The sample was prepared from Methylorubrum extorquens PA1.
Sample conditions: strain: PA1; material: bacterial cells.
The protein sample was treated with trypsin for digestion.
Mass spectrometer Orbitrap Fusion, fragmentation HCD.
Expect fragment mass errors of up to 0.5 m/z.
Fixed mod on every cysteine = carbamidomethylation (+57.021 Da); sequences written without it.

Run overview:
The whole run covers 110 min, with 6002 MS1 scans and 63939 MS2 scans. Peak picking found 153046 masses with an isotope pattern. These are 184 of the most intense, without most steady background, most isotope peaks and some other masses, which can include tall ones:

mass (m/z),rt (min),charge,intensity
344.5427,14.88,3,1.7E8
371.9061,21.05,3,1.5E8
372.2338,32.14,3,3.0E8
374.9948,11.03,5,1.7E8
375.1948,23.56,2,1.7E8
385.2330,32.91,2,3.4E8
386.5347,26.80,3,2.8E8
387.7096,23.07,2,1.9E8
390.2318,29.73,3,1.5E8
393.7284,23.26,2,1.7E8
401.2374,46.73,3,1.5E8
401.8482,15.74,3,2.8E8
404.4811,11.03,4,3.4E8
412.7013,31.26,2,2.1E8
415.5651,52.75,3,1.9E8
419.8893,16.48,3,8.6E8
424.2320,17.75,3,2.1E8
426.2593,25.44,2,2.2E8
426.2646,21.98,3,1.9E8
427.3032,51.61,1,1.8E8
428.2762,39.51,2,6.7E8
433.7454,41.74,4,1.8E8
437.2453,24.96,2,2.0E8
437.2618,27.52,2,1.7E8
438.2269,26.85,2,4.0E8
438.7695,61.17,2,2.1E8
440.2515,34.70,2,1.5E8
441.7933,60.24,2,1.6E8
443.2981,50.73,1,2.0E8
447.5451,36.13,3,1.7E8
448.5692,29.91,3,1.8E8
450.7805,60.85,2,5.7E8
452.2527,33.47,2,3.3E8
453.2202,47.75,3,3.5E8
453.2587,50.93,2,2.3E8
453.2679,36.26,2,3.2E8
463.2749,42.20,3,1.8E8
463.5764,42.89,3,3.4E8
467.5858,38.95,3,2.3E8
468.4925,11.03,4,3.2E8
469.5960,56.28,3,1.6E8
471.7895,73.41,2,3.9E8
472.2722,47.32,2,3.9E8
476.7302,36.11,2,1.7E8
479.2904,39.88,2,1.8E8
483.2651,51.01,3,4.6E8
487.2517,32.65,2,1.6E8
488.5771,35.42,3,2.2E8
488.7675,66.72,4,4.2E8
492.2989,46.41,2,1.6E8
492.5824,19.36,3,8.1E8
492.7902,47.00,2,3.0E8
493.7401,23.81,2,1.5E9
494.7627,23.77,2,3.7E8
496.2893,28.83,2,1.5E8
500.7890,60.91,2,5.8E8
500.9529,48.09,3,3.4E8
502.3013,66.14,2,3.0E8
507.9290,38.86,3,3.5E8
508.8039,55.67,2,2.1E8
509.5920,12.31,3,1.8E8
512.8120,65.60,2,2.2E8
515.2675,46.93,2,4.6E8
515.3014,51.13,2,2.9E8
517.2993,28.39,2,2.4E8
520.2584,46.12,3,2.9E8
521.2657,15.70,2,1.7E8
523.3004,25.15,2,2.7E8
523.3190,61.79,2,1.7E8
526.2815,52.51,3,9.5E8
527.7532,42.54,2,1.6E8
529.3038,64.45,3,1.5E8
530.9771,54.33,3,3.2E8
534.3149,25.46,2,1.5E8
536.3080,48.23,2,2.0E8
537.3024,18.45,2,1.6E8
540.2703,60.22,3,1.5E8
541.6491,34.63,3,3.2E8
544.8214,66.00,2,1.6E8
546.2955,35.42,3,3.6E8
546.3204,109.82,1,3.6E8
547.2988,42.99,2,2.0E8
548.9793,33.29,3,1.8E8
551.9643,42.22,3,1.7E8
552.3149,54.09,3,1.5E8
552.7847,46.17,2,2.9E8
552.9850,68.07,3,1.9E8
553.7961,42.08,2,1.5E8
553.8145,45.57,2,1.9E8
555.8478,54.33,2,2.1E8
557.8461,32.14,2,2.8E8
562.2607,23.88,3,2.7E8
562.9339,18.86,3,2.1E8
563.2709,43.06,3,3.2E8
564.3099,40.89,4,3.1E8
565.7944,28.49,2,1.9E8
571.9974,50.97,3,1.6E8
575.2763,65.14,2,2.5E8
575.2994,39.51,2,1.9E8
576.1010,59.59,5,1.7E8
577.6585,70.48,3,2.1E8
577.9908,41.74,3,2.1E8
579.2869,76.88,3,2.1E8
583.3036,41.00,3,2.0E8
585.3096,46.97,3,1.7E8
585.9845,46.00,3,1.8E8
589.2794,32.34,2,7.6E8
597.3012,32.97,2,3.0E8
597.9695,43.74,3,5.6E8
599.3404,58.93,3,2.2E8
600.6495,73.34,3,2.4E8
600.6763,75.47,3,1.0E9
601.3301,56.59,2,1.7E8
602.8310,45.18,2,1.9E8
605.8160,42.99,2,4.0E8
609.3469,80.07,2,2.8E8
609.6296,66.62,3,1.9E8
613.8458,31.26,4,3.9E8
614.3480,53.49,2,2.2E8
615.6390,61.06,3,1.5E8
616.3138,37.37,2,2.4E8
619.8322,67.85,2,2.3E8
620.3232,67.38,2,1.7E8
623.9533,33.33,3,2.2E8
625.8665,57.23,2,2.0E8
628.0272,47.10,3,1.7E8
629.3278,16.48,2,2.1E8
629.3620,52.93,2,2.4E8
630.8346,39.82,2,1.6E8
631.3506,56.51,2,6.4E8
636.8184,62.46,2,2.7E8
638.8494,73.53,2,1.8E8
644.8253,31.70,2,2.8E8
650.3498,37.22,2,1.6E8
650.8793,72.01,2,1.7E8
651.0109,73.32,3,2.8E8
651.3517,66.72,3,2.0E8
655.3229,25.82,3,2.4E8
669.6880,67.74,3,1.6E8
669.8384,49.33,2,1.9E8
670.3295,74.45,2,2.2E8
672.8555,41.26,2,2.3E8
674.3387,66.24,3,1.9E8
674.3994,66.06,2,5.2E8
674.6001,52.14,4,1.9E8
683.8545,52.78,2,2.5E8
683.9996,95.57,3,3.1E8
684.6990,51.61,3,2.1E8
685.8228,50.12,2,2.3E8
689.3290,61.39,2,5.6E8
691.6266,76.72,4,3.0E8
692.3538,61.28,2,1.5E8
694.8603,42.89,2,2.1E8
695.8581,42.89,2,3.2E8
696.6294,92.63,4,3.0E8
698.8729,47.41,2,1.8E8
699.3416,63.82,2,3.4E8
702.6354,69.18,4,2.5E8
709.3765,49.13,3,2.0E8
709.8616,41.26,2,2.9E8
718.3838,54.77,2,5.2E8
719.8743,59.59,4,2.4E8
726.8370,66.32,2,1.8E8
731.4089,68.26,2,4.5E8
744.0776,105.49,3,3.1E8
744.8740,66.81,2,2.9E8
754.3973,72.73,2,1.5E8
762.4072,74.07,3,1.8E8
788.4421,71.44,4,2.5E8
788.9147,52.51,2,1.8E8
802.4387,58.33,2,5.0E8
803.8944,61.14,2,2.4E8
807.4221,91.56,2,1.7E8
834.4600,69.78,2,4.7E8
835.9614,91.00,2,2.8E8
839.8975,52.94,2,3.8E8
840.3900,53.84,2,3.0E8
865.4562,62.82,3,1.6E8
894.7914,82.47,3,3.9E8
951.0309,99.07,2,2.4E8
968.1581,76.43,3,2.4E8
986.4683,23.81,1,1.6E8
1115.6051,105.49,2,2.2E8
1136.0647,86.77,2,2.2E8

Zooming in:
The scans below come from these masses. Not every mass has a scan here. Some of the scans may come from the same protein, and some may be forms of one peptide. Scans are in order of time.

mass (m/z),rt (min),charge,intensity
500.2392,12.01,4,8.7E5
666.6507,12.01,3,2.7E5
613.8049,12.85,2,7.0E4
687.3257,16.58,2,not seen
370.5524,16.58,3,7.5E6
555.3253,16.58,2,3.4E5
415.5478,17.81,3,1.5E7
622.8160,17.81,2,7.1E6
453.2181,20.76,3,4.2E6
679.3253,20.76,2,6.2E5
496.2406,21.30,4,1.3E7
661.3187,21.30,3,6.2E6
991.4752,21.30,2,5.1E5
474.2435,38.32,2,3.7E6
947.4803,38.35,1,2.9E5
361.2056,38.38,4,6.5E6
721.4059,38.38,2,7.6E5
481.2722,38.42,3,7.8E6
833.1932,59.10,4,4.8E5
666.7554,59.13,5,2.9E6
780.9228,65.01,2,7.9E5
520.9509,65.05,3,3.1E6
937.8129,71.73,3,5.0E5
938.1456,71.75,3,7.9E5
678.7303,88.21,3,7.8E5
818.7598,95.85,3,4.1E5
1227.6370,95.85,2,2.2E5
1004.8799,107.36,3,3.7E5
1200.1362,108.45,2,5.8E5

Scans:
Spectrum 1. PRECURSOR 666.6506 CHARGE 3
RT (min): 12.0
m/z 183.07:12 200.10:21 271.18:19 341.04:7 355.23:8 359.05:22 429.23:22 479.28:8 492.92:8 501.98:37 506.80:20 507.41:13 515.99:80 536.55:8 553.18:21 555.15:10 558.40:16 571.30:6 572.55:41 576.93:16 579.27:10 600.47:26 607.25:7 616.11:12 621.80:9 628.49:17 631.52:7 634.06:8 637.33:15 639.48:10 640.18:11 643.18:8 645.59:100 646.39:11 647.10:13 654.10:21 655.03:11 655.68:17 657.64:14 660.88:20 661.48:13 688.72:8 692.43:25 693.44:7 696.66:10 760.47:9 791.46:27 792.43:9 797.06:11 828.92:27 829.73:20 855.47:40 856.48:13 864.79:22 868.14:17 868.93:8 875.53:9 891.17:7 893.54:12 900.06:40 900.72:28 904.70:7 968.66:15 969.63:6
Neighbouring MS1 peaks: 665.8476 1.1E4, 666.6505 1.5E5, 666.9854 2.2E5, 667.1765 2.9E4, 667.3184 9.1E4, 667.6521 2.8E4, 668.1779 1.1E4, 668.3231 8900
Rank 1: AQAAHQQASHLYGQM[Oxidation]ANR
Confidence in the match: almost certain
Runners-up: nothing close
Protein: FAD-dependent oxidoreductase (BK022_00440, A0A1S1P5P6, Methylorubrum extorquens)
Peak annotations:
692.43 y6
968.66 y8
696.66 y12(2+)
760.47 y13(2+)
828.92 y14(2+)
864.79 y15(2+)
576.93 y15(3+)
900.06 y16(2+)
643.18 y17(3+)
200.10 b2
271.18 b3
479.28 b5
607.25 b6
893.54 b9
515.99 b10(2+)
572.55 b11(2+)
654.10 b12(2+)
891.17 y16-H2O(2+)
183.07 b2-NH3
553.18 y9(2+) or y14(3+)
855.47 y7 or b16(2+)
660.88 p-H2O(3+)
693.44 y6 M+1
969.63 y8 M+1

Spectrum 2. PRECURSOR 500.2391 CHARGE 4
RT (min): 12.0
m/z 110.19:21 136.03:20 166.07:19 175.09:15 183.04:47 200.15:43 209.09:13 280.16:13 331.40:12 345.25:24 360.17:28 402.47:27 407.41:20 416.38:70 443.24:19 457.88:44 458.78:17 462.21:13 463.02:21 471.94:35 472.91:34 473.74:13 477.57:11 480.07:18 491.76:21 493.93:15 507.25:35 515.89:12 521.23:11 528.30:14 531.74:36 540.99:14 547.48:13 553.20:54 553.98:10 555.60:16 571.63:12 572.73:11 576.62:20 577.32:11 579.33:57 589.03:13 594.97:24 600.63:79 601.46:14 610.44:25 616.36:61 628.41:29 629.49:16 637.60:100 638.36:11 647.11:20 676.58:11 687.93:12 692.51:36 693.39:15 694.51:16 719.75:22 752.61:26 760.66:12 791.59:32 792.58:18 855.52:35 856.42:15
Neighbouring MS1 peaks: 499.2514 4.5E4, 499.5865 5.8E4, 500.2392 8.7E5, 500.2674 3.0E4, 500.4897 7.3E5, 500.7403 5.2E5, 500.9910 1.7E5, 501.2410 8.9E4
The same neutral mass as scan 1, at another charge and at about the same time. Shared peaks include that scan's b2, b10(2+), y6 and y13(2+).
Rank 1: AQAAHQQASHLYGQM[Oxidation]ANR
Confidence in the match: almost certain
Runners-up: nothing close
Protein: FAD-dependent oxidoreductase (BK022_00440, A0A1S1P5P6, Methylorubrum extorquens)
Peak annotations:
175.09 y1
360.17 y3
507.25 y4
692.51 y6
760.66 y13(2+)
600.63 y16(3+)
200.15 b2
515.89 b10(2+)
462.21 b5-NH3
553.20 y9(2+) or y14(3+)
855.52 y7 or b16(2+)
110.19 imm. H
136.03 imm. Y
693.39 y6 M+1

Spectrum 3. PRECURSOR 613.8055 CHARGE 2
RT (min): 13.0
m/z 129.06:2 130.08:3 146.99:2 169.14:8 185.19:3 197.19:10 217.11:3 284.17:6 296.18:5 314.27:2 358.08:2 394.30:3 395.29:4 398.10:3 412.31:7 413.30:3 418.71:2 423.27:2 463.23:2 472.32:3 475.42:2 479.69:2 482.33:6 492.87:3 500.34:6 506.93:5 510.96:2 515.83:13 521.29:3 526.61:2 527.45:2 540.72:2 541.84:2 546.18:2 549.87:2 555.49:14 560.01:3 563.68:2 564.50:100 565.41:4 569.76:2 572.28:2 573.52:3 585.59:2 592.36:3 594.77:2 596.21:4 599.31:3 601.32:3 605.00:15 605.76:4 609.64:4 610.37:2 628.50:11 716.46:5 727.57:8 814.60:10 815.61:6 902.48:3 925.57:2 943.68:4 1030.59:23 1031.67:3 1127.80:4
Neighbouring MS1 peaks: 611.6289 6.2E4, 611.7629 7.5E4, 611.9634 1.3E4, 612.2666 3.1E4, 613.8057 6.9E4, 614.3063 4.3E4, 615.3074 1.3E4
Rank 1: VPSESVTDQHK
Confidence in the match: almost certain
Runners-up: nothing close
Protein: FAD-dependent oxidoreductase (BK022_00440, A0A1S1P5P6, Methylorubrum extorquens)
Peak annotations:
412.31 y3
527.45 y4
628.50 y5
727.57 y6
814.60 y7
1030.59 y9
515.83 y9(2+)
1127.80 y10
564.50 y10(2+)
197.19 b2
500.34 b5
555.49 y10-H2O(2+)
482.33 b5-H2O
169.14 a2
605.00 p-H2O(2+)
1031.67 y9 M+1

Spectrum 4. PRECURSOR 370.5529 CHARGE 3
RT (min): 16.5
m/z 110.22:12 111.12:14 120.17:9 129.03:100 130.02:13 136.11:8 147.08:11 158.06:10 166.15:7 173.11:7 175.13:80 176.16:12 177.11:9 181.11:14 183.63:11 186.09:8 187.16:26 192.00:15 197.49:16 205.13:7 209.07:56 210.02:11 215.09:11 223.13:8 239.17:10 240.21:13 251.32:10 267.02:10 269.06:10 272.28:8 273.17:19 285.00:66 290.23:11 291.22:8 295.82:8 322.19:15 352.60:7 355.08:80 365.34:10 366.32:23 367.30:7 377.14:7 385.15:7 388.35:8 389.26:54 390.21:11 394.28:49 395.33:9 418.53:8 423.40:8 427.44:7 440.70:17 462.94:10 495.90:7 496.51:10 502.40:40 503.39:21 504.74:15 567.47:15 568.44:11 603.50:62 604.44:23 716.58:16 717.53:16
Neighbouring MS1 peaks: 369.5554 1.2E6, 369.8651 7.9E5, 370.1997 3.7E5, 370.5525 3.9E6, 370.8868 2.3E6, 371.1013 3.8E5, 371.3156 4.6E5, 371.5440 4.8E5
Rank 1: GKAHITLVDR
Confidence in the match: almost certain
Runners-up: nothing close
Protein: FAD-dependent oxidoreductase (BK022_00440, A0A1S1P5P6, Methylorubrum extorquens)
Peak annotations:
175.13 y1
290.23 y2
389.26 y3
502.40 y4
603.50 y5
716.58 y6
427.44 y7(2+)
462.94 y8(2+)
129.03 b3(2+)
394.28 b4
273.17 y2-NH3
240.21 b3-NH3
366.32 a4
110.22 imm. H
390.21 y3 M+1
395.33 b4 M+1
604.44 y5 M+1

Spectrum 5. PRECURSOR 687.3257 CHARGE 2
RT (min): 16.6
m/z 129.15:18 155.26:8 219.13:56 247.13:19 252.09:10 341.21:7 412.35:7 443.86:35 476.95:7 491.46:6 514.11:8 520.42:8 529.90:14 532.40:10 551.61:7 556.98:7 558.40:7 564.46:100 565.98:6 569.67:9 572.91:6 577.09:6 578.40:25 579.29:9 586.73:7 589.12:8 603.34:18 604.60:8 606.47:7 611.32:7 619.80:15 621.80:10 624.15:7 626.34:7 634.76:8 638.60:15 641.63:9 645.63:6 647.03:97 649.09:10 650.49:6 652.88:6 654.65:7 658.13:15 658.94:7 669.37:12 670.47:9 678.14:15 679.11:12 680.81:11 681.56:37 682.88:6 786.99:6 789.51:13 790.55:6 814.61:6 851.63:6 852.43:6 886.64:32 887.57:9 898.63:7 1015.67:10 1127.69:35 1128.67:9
Compared with scan 3, this peptide measures about 147.04 Da heavier. Shared peaks include that scan's y3, y7, y10 and y10(2+). Shifted by that mass: that scan's b5 to 647.03 (b6 here).
Rank 1: M[Oxidation]VPSESVTDQHK
Confidence in the match: about even
Runners-up: nothing close
Protein: FAD-dependent oxidoreductase (BK022_00440, A0A1S1P5P6, Methylorubrum extorquens), if the peptide is right
Peak annotations:
412.35 y3
814.61 y7
1127.69 y10
564.46 y10(2+)
247.13 b2
647.03 b6
129.15 y1-H2O
611.32 y5-NH3
219.13 a2
532.40 a5
678.14 p-H2O(2+)
1128.67 y10 M+1

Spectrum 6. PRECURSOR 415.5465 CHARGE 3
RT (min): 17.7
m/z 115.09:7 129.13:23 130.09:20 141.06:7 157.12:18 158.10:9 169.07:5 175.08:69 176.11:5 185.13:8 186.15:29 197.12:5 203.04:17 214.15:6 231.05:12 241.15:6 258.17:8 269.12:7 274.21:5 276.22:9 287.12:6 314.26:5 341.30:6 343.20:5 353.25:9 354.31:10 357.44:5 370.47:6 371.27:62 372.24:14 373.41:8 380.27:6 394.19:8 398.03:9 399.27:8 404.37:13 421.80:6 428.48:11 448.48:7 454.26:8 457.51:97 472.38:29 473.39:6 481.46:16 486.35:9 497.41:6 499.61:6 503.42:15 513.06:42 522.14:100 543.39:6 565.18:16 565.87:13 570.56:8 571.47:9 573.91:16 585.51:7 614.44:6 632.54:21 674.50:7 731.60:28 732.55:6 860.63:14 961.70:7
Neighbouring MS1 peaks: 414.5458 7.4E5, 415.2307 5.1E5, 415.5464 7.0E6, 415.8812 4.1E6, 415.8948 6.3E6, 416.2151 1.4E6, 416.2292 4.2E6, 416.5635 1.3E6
Rank 1: DSEGREVTPVR
Confidence in the match: almost certain
Runners-up: nothing close
Protein: FAD-dependent oxidoreductase (BK022_00440, A0A1S1P5P6, Methylorubrum extorquens)
Peak annotations:
175.08 y1
274.21 y2
371.27 y3
472.38 y4
571.47 y5
457.51 y8(2+)
522.14 y9(2+)
565.18 y10(2+)
203.04 b2
486.35 b9(2+)
157.12 y1-H2O
353.25 y3-H2O
354.31 y3-NH3
454.26 y4-H2O
513.06 y9-H2O(2+)
185.13 b2-H2O
372.24 y3 M+1
473.39 y4 M+1

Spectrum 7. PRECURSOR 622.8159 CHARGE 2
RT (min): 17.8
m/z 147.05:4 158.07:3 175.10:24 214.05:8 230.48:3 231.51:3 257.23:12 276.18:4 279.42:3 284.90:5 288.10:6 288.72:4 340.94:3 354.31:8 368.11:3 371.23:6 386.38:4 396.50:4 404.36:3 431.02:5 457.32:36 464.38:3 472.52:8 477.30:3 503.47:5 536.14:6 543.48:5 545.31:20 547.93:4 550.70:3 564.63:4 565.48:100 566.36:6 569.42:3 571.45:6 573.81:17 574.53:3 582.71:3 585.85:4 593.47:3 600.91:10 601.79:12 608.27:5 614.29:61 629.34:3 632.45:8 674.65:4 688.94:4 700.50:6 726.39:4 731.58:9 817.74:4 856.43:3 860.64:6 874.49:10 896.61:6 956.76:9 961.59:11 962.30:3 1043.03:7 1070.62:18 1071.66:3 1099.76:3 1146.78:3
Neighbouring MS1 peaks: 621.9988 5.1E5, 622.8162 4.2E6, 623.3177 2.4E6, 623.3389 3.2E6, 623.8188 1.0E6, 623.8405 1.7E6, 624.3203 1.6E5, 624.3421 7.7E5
The same neutral mass as scan 6, at another charge and at about the same time. Recurring here: scan 6's y4, y5, y8(2+) and y10(2+).
Rank 1: DSEGREVTPVR
Confidence in the match: almost certain
Runners-up: nothing close
Protein: FAD-dependent oxidoreductase (BK022_00440, A0A1S1P5P6, Methylorubrum extorquens)
Peak annotations:
472.52 y4
571.45 y5
700.50 y6
457.32 y8(2+)
565.48 y10(2+)
545.31 b5
874.49 b8
1070.62 b10
257.23 y2-NH3
354.31 y3-NH3
896.61 y8-NH3
856.43 b8-H2O
175.10 a2 or y1
614.29 p-H2O(2+)
1071.66 b10 M+1

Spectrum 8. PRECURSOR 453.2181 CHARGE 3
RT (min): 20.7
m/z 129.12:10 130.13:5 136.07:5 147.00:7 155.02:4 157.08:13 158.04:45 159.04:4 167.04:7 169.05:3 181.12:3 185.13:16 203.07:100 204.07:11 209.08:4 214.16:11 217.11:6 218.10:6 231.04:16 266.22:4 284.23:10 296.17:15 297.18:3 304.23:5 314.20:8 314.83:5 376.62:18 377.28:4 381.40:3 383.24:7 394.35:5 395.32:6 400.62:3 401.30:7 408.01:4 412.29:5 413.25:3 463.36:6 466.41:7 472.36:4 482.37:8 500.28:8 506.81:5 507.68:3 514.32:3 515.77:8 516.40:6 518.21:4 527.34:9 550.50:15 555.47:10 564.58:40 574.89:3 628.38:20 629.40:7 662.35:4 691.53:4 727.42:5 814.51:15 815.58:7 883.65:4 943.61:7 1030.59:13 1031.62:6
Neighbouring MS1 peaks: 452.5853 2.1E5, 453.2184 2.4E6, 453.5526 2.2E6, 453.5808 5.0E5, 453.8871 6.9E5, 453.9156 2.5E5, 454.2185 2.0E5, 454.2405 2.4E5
Against scan 3, this peptide measures about 131.04 Da heavier. Shared peaks include that scan's y3, y4, y5, y6, y7, y9, y9(2+) and y10(2+).
Rank 1: MVPSESVTDQHK
Confidence in the match: almost certain
Runners-up: nothing close
Protein: FAD-dependent oxidoreductase (BK022_00440, A0A1S1P5P6, Methylorubrum extorquens)
Peak annotations:
284.23 y2
412.29 y3
527.34 y4
628.38 y5
727.42 y6
814.51 y7
943.61 y8
472.36 y8(2+)
1030.59 y9
515.77 y9(2+)
564.58 y10(2+)
376.62 y10(3+)
231.04 b2
129.12 y1-H2O
395.32 y3-NH3
555.47 y10-H2O(2+)
214.16 b2-NH3
203.07 a2
629.40 y5 M+1
815.58 y7 M+1
1031.62 y9 M+1

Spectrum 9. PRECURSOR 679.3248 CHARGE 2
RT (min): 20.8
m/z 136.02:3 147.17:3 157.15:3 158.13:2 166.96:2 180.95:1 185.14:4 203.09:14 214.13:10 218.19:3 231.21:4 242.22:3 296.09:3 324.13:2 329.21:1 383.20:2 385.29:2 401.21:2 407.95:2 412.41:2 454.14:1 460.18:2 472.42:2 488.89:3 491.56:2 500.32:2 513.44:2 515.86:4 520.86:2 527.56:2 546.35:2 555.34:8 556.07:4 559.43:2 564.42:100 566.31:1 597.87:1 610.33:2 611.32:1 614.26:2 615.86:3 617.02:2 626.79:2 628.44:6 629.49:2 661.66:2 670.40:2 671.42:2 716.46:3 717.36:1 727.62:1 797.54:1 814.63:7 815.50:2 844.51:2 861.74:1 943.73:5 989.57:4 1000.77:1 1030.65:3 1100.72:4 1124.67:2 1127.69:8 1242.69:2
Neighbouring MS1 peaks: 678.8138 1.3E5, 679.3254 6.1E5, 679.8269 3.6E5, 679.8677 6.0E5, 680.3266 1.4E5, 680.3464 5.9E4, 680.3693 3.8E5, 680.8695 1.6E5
Same neutral mass as scan 8, at another charge and at about the same time. Shared peaks include scan 8's y4, y5, y7, y8, y8(2+), y9, y9(2+) and y10(2+).
Rank 1: MVPSESVTDQHK
Confidence in the match: almost certain
Runners-up: nothing close
Protein: FAD-dependent oxidoreductase (BK022_00440, A0A1S1P5P6, Methylorubrum extorquens)
Peak annotations:
147.17 y1
412.41 y3
527.56 y4
628.44 y5
814.63 y7
943.73 y8
472.42 y8(2+)
1030.65 y9
515.86 y9(2+)
1127.69 y10
564.42 y10(2+)
231.21 b2
555.34 y10-H2O(2+)
214.13 b2-NH3
203.09 a2
629.49 y5 M+1
815.50 y7 M+1

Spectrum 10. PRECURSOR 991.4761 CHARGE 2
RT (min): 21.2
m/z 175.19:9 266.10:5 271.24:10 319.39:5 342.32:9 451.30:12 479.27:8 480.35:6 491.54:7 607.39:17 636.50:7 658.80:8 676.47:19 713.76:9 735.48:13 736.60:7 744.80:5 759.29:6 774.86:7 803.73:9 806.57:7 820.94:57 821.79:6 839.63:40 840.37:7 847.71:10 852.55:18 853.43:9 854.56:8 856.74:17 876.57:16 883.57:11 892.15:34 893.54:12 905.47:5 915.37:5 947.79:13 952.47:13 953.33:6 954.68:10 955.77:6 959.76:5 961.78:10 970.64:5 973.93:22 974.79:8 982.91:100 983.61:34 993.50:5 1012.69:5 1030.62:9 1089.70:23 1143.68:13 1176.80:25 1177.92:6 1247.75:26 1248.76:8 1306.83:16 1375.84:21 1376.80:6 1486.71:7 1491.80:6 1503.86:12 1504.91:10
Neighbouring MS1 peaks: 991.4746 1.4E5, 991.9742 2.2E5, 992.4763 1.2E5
Against scan 2, this peptide measures about 15.99 Da lighter. The peaks in common include that scan's y1. Moved by the same mass: that scan's y4 to 491.54, y6 to 676.47.
Rank 1: AQAAHQQASHLYGQMANR
Confidence in the match: almost certain
Runners-up: nothing close
Protein: FAD-dependent oxidoreductase (BK022_00440, A0A1S1P5P6, Methylorubrum extorquens)
Peak annotations:
175.19 y1
491.54 y4
676.47 y6
839.63 y7
952.47 y8
1089.70 y9
1176.80 y10
1247.75 y11
1375.84 y12
1503.86 y13
820.94 y14(2+)
856.74 y15(2+)
892.15 y16(2+)
271.24 b3
342.32 b4
479.27 b5
607.39 b6
735.48 b7
806.57 b8
893.54 b9
1030.62 b10
1143.68 b11
1306.83 b12
1491.80 b14
876.57 b9-NH3
1012.69 b10-H2O
451.30 a5
847.71 b16(2+) or y15-H2O(2+)
982.91 p-H2O(2+)
736.60 b7 M+1
953.33 y8 M+1
1177.92 y10 M+1
1248.76 y11 M+1
1376.80 y12 M+1
1504.91 y13 M+1

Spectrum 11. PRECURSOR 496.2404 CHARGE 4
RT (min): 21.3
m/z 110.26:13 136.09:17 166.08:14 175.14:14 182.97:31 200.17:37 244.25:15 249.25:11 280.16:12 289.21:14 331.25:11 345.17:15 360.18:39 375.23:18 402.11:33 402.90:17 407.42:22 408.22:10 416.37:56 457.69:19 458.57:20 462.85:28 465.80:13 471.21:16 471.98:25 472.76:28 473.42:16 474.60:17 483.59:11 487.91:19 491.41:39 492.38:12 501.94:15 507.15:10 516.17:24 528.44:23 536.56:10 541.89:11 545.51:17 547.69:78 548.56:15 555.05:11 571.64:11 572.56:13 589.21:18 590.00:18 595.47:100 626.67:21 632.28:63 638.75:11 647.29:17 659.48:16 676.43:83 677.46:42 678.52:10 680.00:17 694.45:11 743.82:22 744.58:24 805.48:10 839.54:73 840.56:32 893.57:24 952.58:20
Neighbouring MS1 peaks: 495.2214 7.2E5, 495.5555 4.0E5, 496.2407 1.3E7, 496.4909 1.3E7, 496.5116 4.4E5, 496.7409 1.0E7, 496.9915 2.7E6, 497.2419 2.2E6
Same neutral mass as scan 10, in a different charge state and at about the same time. Recurring here: that scan's b9, y1, y4, y6, y7 and y8.
Rank 1: AQAAHQQASHLYGQMANR
Confidence in the match: almost certain
Runners-up: nothing close
Protein: FAD-dependent oxidoreductase (BK022_00440, A0A1S1P5P6, Methylorubrum extorquens)
Peak annotations:
175.14 y1
289.21 y2
360.18 y3
491.41 y4
676.43 y6
839.54 y7
952.58 y8
545.51 y9(2+)
547.69 y14(3+)
200.17 b2
893.57 b9
516.17 b10(2+)
572.56 b11(2+)
110.26 imm. H
136.09 imm. Y
492.38 y4 M+1
677.46 y6 M+1
840.56 y7 M+1

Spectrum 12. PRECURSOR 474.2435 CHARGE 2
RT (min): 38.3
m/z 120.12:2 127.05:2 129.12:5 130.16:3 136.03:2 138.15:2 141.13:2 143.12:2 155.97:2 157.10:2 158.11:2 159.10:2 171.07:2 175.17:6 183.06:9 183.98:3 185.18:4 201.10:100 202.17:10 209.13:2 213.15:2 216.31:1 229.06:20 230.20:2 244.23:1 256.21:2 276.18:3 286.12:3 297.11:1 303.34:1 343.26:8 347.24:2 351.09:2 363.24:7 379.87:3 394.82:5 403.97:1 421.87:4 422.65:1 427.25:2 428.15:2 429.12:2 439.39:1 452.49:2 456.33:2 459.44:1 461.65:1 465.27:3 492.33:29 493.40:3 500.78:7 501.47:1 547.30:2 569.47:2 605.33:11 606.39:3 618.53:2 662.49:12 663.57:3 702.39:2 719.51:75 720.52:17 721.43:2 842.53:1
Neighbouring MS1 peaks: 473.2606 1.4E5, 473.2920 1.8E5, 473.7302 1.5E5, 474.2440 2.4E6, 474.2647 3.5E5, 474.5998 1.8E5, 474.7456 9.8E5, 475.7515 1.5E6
Rank 1: DLGGLESTR
Confidence in the match: almost certain
Runners-up: nothing close
Protein: FAD-dependent oxidoreductase (BK022_00440, A0A1S1P5P6, Methylorubrum extorquens)
Peak annotations:
175.17 y1
276.18 y2
363.24 y3
492.33 y4
605.33 y5
662.49 y6
719.51 y7
229.06 b2
286.12 b3
343.26 b4
702.39 y7-NH3
201.10 a2
465.27 p-H2O(2+)
493.40 y4 M+1
606.39 y5 M+1
663.57 y6 M+1
720.52 y7 M+1

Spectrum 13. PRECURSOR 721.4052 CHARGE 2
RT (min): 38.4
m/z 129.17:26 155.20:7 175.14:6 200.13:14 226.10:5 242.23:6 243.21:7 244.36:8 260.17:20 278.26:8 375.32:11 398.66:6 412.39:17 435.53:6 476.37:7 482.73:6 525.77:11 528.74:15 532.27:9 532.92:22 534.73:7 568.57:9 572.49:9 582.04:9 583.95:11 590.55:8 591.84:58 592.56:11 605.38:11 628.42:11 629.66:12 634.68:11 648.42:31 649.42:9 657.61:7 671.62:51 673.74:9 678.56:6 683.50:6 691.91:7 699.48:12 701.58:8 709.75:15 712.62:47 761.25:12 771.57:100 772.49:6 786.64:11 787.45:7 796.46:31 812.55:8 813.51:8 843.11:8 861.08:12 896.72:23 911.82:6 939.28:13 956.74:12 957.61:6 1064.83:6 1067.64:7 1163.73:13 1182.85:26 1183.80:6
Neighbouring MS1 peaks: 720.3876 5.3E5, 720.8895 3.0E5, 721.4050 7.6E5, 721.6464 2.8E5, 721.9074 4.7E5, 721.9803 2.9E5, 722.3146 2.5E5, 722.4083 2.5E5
Rank 1: TGLDRIDPAKDLK
Confidence in the match: almost certain
Runners-up: nothing close
Protein: FAD-dependent oxidoreductase (BK022_00440, A0A1S1P5P6, Methylorubrum extorquens)
Peak annotations:
260.17 y2
375.32 y3
671.62 y6
786.64 y7
528.74 y9(2+)
771.57 b7
1067.64 b10
1182.85 b11
591.84 b11(2+)
648.42 b12(2+)
129.17 y1-H2O
242.23 y2-H2O
243.21 y2-NH3
244.36 a3
712.62 p-H2O(2+)
772.49 b7 M+1
787.45 y7 M+1
1183.80 b11 M+1

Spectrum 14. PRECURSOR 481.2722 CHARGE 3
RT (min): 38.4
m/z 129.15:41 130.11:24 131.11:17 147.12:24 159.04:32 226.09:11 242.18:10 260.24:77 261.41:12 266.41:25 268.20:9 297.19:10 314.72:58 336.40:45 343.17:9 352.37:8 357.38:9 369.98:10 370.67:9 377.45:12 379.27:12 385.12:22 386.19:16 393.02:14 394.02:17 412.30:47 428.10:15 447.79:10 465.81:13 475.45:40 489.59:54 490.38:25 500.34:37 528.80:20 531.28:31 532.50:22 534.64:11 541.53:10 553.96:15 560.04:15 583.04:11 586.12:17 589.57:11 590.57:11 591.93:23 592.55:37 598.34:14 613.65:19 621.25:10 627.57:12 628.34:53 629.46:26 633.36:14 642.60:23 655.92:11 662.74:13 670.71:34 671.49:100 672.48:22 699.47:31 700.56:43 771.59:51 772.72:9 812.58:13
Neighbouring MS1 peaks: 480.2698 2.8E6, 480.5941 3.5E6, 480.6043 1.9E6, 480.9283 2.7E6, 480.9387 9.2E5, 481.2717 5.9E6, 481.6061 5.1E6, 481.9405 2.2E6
Same neutral mass as scan 13, in a different charge state and at about the same time. The peaks in common include that scan's b11(2+), y2 and y6.
Rank 1: TGLDRIDPAKDLK
Confidence in the match: almost certain
Runners-up: nothing close
Protein: FAD-dependent oxidoreductase (BK022_00440, A0A1S1P5P6, Methylorubrum extorquens)
Peak annotations:
147.12 y1
260.24 y2
671.49 y6
336.40 y6(2+)
394.02 y7(2+)
586.12 y10(2+)
642.60 y11(2+)
670.71 y12(2+)
159.04 b2
591.93 b11(2+)
129.15 y1-H2O
583.04 b11-H2O(2+)
475.45 p-H2O(3+)
672.48 y6 M+1

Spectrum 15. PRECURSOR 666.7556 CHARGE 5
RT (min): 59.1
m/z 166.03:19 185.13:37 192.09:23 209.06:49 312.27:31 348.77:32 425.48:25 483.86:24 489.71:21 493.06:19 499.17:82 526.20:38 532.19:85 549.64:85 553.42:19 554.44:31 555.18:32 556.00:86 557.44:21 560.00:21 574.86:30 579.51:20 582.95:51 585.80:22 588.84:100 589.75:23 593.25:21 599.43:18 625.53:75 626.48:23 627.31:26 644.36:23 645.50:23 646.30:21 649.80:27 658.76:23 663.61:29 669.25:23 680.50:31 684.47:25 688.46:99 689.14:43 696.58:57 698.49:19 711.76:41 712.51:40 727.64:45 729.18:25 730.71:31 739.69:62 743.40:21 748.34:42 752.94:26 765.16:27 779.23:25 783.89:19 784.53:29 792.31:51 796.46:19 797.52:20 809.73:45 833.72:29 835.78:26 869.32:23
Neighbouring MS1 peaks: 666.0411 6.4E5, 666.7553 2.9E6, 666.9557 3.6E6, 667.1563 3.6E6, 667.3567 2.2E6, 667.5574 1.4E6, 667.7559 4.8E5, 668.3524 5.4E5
Rank 1: AHTQDGPVRPGQLHVAVIGAGATGTELAAELHR
Confidence in the match: almost certain
Runners-up: nothing close
Protein: FAD-dependent oxidoreductase (BK022_00440, A0A1S1P5P6, Methylorubrum extorquens)
Peak annotations:
312.27 y2
425.48 y3
554.44 y4
625.53 y5
696.58 y6
809.73 y7
599.43 y11(2+)
727.64 y15(2+)
833.72 y17(2+)
869.32 y18(2+)
553.42 b5
797.52 b15(2+)
688.46 b21(3+)
626.48 y5 M+1

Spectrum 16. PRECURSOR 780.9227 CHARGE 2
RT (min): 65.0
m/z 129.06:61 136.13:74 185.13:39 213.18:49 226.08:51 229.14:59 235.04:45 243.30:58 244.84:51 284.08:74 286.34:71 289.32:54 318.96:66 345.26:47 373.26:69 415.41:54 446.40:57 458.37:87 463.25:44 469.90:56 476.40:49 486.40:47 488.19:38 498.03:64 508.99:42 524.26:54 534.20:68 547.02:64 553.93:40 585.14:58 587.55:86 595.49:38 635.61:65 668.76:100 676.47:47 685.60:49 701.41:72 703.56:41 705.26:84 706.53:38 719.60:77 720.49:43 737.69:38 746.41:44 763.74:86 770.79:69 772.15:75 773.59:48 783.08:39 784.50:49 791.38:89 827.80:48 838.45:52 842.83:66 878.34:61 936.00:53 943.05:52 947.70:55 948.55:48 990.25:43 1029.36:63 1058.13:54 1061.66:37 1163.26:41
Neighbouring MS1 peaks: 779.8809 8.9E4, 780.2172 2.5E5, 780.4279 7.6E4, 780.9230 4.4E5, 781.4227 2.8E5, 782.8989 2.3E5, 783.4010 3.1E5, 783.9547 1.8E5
Rank 1: GPAFLKDLGGLESTR
Confidence in the match: highly likely
Runners-up: nothing close
Protein: FAD-dependent oxidoreductase (BK022_00440, A0A1S1P5P6, Methylorubrum extorquens)
Peak annotations:
719.60 y7
947.70 y9
668.76 y12(2+)
373.26 b4
486.40 b5
772.15 p-H2O(2+)
720.49 y7 M+1

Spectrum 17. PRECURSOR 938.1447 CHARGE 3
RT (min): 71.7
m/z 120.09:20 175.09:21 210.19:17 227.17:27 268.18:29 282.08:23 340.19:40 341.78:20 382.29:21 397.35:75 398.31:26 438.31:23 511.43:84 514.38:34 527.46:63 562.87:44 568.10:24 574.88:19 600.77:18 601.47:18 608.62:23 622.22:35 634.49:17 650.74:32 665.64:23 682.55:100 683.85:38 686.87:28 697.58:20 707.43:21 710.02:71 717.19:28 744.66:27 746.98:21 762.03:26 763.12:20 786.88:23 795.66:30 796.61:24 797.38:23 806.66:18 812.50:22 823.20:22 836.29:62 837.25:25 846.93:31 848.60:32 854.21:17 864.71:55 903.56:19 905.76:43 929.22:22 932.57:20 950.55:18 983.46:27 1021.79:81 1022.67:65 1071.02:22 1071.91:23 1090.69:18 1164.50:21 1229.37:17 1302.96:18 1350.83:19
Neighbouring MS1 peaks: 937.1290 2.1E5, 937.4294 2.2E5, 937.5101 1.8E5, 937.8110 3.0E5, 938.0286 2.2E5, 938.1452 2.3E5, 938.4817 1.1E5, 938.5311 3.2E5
Rank 1: LFVDSSRSESQGTPVAEPELPAPELR as its M+1 isotope
Confidence in the match: about even
Runners-up: nothing close
Protein: Kef family K(+) transporter (KEC54_17165, A0AAX3W9R3, Methylorubrum extorquens), if the peptide is right
Peak annotations:
175.09 y1
514.38 y4
682.55 y6
795.66 y7
1021.79 y9
1302.96 y12-H2O
1090.69 b10-H2O
511.43 b9(2+) or y9(2+)
120.09 imm. F
1022.67 y9 M+1

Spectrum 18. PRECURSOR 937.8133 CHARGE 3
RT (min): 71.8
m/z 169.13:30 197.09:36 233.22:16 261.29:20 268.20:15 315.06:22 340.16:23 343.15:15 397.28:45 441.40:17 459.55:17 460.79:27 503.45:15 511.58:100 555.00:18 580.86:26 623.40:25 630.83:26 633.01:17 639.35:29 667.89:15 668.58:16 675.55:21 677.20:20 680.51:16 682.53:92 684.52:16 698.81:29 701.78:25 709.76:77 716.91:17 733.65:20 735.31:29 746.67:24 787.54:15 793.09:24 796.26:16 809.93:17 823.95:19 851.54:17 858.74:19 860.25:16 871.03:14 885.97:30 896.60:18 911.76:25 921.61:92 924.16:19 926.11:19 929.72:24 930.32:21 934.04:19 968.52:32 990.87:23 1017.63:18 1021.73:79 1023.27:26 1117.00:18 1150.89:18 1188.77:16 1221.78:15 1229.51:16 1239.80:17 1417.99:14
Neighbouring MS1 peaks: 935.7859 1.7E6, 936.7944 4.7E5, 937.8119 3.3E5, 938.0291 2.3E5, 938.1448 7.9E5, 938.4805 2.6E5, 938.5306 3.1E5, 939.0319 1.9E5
Rank 1: LFVDSSRSESQGTPVAEPELPAPELR
Confidence in the match: more likely than not
Runners-up: nothing close
Protein: Kef family K(+) transporter (KEC54_17165, A0AAX3W9R3, Methylorubrum extorquens), if the peptide is right
Peak annotations:
682.53 y6
1021.73 y9
1150.89 y10
1221.78 y11
1417.99 y13
709.76 y13(2+)
851.54 y24(3+)
261.29 b2
555.00 b10(2+)
746.67 b14(2+)
796.26 b15(2+)
233.22 a2
511.58 b9(2+) or y9(2+)

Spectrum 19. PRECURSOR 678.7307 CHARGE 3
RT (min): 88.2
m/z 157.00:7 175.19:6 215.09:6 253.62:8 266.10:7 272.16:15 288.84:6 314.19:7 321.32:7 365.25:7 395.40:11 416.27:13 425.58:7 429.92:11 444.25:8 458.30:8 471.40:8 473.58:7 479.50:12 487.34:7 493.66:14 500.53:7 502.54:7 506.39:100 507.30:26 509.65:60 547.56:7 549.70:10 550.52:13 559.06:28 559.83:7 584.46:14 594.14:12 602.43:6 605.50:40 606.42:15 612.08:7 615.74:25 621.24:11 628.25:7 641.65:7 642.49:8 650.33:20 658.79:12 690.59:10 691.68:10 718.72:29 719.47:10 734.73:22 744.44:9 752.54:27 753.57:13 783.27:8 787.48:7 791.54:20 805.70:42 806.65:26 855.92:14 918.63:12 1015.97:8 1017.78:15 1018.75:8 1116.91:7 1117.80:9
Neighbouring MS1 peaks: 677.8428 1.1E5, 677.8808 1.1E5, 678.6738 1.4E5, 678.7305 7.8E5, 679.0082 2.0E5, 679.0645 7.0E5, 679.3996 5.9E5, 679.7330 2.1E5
Rank 1: unassigned

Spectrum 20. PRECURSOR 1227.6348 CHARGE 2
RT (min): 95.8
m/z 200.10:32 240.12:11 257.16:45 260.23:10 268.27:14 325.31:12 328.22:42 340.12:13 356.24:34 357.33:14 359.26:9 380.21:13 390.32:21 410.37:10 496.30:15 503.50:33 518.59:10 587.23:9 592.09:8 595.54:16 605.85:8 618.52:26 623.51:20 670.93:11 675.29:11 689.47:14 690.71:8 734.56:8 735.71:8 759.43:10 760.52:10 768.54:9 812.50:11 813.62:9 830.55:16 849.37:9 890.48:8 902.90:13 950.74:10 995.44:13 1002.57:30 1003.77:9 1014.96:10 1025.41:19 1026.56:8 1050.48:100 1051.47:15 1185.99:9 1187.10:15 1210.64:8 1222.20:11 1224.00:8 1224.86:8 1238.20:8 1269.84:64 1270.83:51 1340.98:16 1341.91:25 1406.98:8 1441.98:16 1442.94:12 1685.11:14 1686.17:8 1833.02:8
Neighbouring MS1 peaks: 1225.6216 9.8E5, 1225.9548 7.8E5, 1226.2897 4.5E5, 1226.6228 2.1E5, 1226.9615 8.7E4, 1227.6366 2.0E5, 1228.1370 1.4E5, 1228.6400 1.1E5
Rank 1: AQGVPAVFGDATAPGILEAADIGSAR
Confidence in the match: almost certain
Runners-up: nothing close
Protein: Kef family K(+) transporter (KEC54_17165, A0AAX3W9R3, Methylorubrum extorquens)
Peak annotations:
390.32 y4
503.50 y5
618.52 y6
689.47 y7
1002.57 y10
1269.84 y13
1340.98 y14
670.93 y14(2+)
1441.98 y15
1685.11 y18
1050.48 y22(2+)
200.10 b2
257.16 b3
356.24 b4
623.51 b7
240.12 b3-NH3
995.44 b11-H2O
328.22 a4
496.30 a6
595.54 a7
1270.83 y13 M+1
1442.94 y15 M+1
1686.17 y18 M+1

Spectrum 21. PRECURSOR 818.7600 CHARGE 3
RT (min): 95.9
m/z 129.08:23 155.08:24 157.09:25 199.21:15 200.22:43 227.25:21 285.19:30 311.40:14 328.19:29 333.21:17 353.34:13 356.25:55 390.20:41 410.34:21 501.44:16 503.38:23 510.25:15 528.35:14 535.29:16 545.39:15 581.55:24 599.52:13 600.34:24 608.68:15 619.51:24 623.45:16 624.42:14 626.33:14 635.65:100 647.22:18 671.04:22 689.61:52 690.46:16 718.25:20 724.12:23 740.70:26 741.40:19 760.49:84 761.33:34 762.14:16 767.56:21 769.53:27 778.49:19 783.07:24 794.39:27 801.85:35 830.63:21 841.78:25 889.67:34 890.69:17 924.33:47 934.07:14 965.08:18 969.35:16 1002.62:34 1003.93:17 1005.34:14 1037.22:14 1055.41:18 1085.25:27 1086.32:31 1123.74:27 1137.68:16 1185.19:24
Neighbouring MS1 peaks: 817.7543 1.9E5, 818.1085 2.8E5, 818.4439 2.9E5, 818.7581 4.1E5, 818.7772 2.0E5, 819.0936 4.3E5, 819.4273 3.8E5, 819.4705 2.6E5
Same neutral mass as scan 20, in a different charge state and at about the same time. The peaks in common include scan 20's b2, b4, b7, y4, y5, y7, y10 and y14(2+).
Rank 1: AQGVPAVFGDATAPGILEAADIGSAR
Confidence in the match: highly likely
Runners-up: nothing close
Protein: Kef family K(+) transporter (KEC54_17165, A0AAX3W9R3, Methylorubrum extorquens)
Peak annotations:
333.21 y3
390.20 y4
503.38 y5
689.61 y7
760.49 y8
889.67 y9
1002.62 y10
635.65 y13(2+)
671.04 y14(2+)
200.22 b2
356.25 b4
623.45 b7
690.46 y7 M+1
761.33 y8 M+1
890.69 y9 M+1

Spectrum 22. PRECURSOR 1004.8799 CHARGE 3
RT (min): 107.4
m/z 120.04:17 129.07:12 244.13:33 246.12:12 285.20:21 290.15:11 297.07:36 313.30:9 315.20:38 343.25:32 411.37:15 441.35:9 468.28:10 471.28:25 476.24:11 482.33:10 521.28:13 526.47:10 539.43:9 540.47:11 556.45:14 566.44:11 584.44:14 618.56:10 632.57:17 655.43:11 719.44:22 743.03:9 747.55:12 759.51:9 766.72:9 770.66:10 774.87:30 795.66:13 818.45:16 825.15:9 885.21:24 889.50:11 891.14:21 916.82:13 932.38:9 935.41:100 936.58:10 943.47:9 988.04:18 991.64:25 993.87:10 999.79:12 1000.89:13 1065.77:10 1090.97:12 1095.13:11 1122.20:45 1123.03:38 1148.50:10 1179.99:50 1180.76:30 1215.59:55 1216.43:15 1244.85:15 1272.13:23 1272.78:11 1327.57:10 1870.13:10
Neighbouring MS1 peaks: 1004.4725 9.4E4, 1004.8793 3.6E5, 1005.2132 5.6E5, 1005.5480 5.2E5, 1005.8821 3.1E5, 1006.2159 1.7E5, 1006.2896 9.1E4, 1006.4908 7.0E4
Rank 1: ADGVQLADGGFIPSELVVWAAGVKGPAFLK
Confidence in the match: highly likely
Runners-up: nothing close
Protein: FAD-dependent oxidoreductase (BK022_00440, A0A1S1P5P6, Methylorubrum extorquens)
Peak annotations:
632.57 y6
1244.85 y12
935.41 y18(2+)
991.64 y19(2+)
1122.20 y22(2+)
1179.99 y23(2+)
1215.59 y24(2+)
1272.13 y25(2+)
891.14 y26(3+)
244.13 b3
343.25 b4
471.28 b5
584.44 b6
655.43 b7
885.21 b18(2+)
566.44 b6-H2O
315.20 a4
120.04 imm. F

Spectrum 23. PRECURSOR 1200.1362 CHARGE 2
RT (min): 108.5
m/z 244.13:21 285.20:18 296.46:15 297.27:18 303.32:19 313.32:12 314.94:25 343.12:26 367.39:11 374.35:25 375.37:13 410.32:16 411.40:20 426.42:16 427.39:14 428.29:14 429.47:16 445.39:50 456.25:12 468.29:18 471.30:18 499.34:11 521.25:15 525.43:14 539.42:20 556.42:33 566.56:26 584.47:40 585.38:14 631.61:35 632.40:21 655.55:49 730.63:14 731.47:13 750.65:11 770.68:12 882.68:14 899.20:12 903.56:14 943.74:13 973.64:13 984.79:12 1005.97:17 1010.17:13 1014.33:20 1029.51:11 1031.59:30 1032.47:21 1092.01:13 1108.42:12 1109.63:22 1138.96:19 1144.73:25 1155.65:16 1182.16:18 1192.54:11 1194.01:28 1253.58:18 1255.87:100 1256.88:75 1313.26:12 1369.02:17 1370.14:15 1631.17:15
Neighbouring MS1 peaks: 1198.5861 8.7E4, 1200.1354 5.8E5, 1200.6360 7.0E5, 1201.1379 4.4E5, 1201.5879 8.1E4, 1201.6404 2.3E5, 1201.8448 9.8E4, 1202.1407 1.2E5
Against scan 22, this peptide measures about 613.36 Da lighter. Recurring here: scan 22's b3, b4, b5, b6 and b7. Shifted by that mass: that scan's y12 to 631.61 (y6 here).
Rank 1: ADGVQLADGGFIPSELVVWAAGVK
Confidence in the match: almost certain
Runners-up: nothing close
Protein: FAD-dependent oxidoreductase (BK022_00440, A0A1S1P5P6, Methylorubrum extorquens)
Peak annotations:
303.32 y3
374.35 y4
445.39 y5
631.61 y6
730.63 y7
1255.87 y12
1369.02 y13
1029.51 y20(2+)
244.13 b3
343.12 b4
471.30 b5
584.47 b6
655.55 b7
770.68 b8
1031.59 b11
1144.73 b12
285.20 y3-H2O
566.56 b6-H2O
556.42 a6
585.38 b6 M+1
1032.47 b11 M+1
1256.88 y12 M+1
1370.14 y13 M+1

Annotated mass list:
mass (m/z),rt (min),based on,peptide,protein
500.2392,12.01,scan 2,AQAAHQQASHLYGQM[Oxidation]ANR,FAD-dependent oxidoreductase (A0A1S1P5P6)
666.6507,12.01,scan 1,AQAAHQQASHLYGQM[Oxidation]ANR,FAD-dependent oxidoreductase (A0A1S1P5P6)
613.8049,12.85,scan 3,VPSESVTDQHK,FAD-dependent oxidoreductase (A0A1S1P5P6)
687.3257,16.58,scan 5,M[Oxidation]VPSESVTDQHK (uncertain),"FAD-dependent oxidoreductase (A0A1S1P5P6), if the peptide is right"
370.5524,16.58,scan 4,GKAHITLVDR,FAD-dependent oxidoreductase (A0A1S1P5P6)
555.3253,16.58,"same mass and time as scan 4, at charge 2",GKAHITLVDR,FAD-dependent oxidoreductase (A0A1S1P5P6)
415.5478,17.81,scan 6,DSEGREVTPVR,FAD-dependent oxidoreductase (A0A1S1P5P6)
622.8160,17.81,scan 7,DSEGREVTPVR,FAD-dependent oxidoreductase (A0A1S1P5P6)
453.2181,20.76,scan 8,MVPSESVTDQHK,FAD-dependent oxidoreductase (A0A1S1P5P6)
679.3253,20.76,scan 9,MVPSESVTDQHK,FAD-dependent oxidoreductase (A0A1S1P5P6)
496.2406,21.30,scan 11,AQAAHQQASHLYGQMANR,FAD-dependent oxidoreductase (A0A1S1P5P6)
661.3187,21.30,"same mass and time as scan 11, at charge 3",AQAAHQQASHLYGQMANR,FAD-dependent oxidoreductase (A0A1S1P5P6)
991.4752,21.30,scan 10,AQAAHQQASHLYGQMANR,FAD-dependent oxidoreductase (A0A1S1P5P6)
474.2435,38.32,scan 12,DLGGLESTR,FAD-dependent oxidoreductase (A0A1S1P5P6)
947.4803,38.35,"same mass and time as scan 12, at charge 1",DLGGLESTR,FAD-dependent oxidoreductase (A0A1S1P5P6)
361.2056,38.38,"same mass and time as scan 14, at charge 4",TGLDRIDPAKDLK,FAD-dependent oxidoreductase (A0A1S1P5P6)
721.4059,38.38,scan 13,TGLDRIDPAKDLK,FAD-dependent oxidoreductase (A0A1S1P5P6)
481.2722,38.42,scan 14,TGLDRIDPAKDLK,FAD-dependent oxidoreductase (A0A1S1P5P6)
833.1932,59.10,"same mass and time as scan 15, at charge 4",AHTQDGPVRPGQLHVAVIGAGATGTELAAELHR,FAD-dependent oxidoreductase (A0A1S1P5P6)
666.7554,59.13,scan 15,AHTQDGPVRPGQLHVAVIGAGATGTELAAELHR,FAD-dependent oxidoreductase (A0A1S1P5P6)
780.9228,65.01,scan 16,GPAFLKDLGGLESTR,FAD-dependent oxidoreductase (A0A1S1P5P6)
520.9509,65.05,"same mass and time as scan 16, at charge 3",GPAFLKDLGGLESTR,FAD-dependent oxidoreductase (A0A1S1P5P6)
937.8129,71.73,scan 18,LFVDSSRSESQGTPVAEPELPAPELR (uncertain),"Kef family K(+) transporter (A0AAX3W9R3), if the peptide is right"
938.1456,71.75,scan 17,LFVDSSRSESQGTPVAEPELPAPELR as its M+1 isotope (uncertain),"Kef family K(+) transporter (A0AAX3W9R3), if the peptide is right"
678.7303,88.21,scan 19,unlabelled,-
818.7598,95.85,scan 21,AQGVPAVFGDATAPGILEAADIGSAR,Kef family K(+) transporter (A0AAX3W9R3)
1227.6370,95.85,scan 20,AQGVPAVFGDATAPGILEAADIGSAR,Kef family K(+) transporter (A0AAX3W9R3)
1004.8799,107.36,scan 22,ADGVQLADGGFIPSELVVWAAGVKGPAFLK,FAD-dependent oxidoreductase (A0A1S1P5P6)
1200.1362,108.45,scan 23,ADGVQLADGGFIPSELVVWAAGVK,FAD-dependent oxidoreductase (A0A1S1P5P6)

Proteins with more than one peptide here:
- Scans 1, 2, 3, 4, 6, 7, 8, 9, 10, 11, 12, 13, 14, 15, 16, 22 and 23: 11 peptides of FAD-dependent oxidoreductase (BK022_00440, A0A1S1P5P6, Methylorubrum extorquens). These scans cover residues 1-12, 37-46, 106-116, 166-198, 206-218, 262-300 and 340-357 of its 443 residues. Scan 5 may belong here too.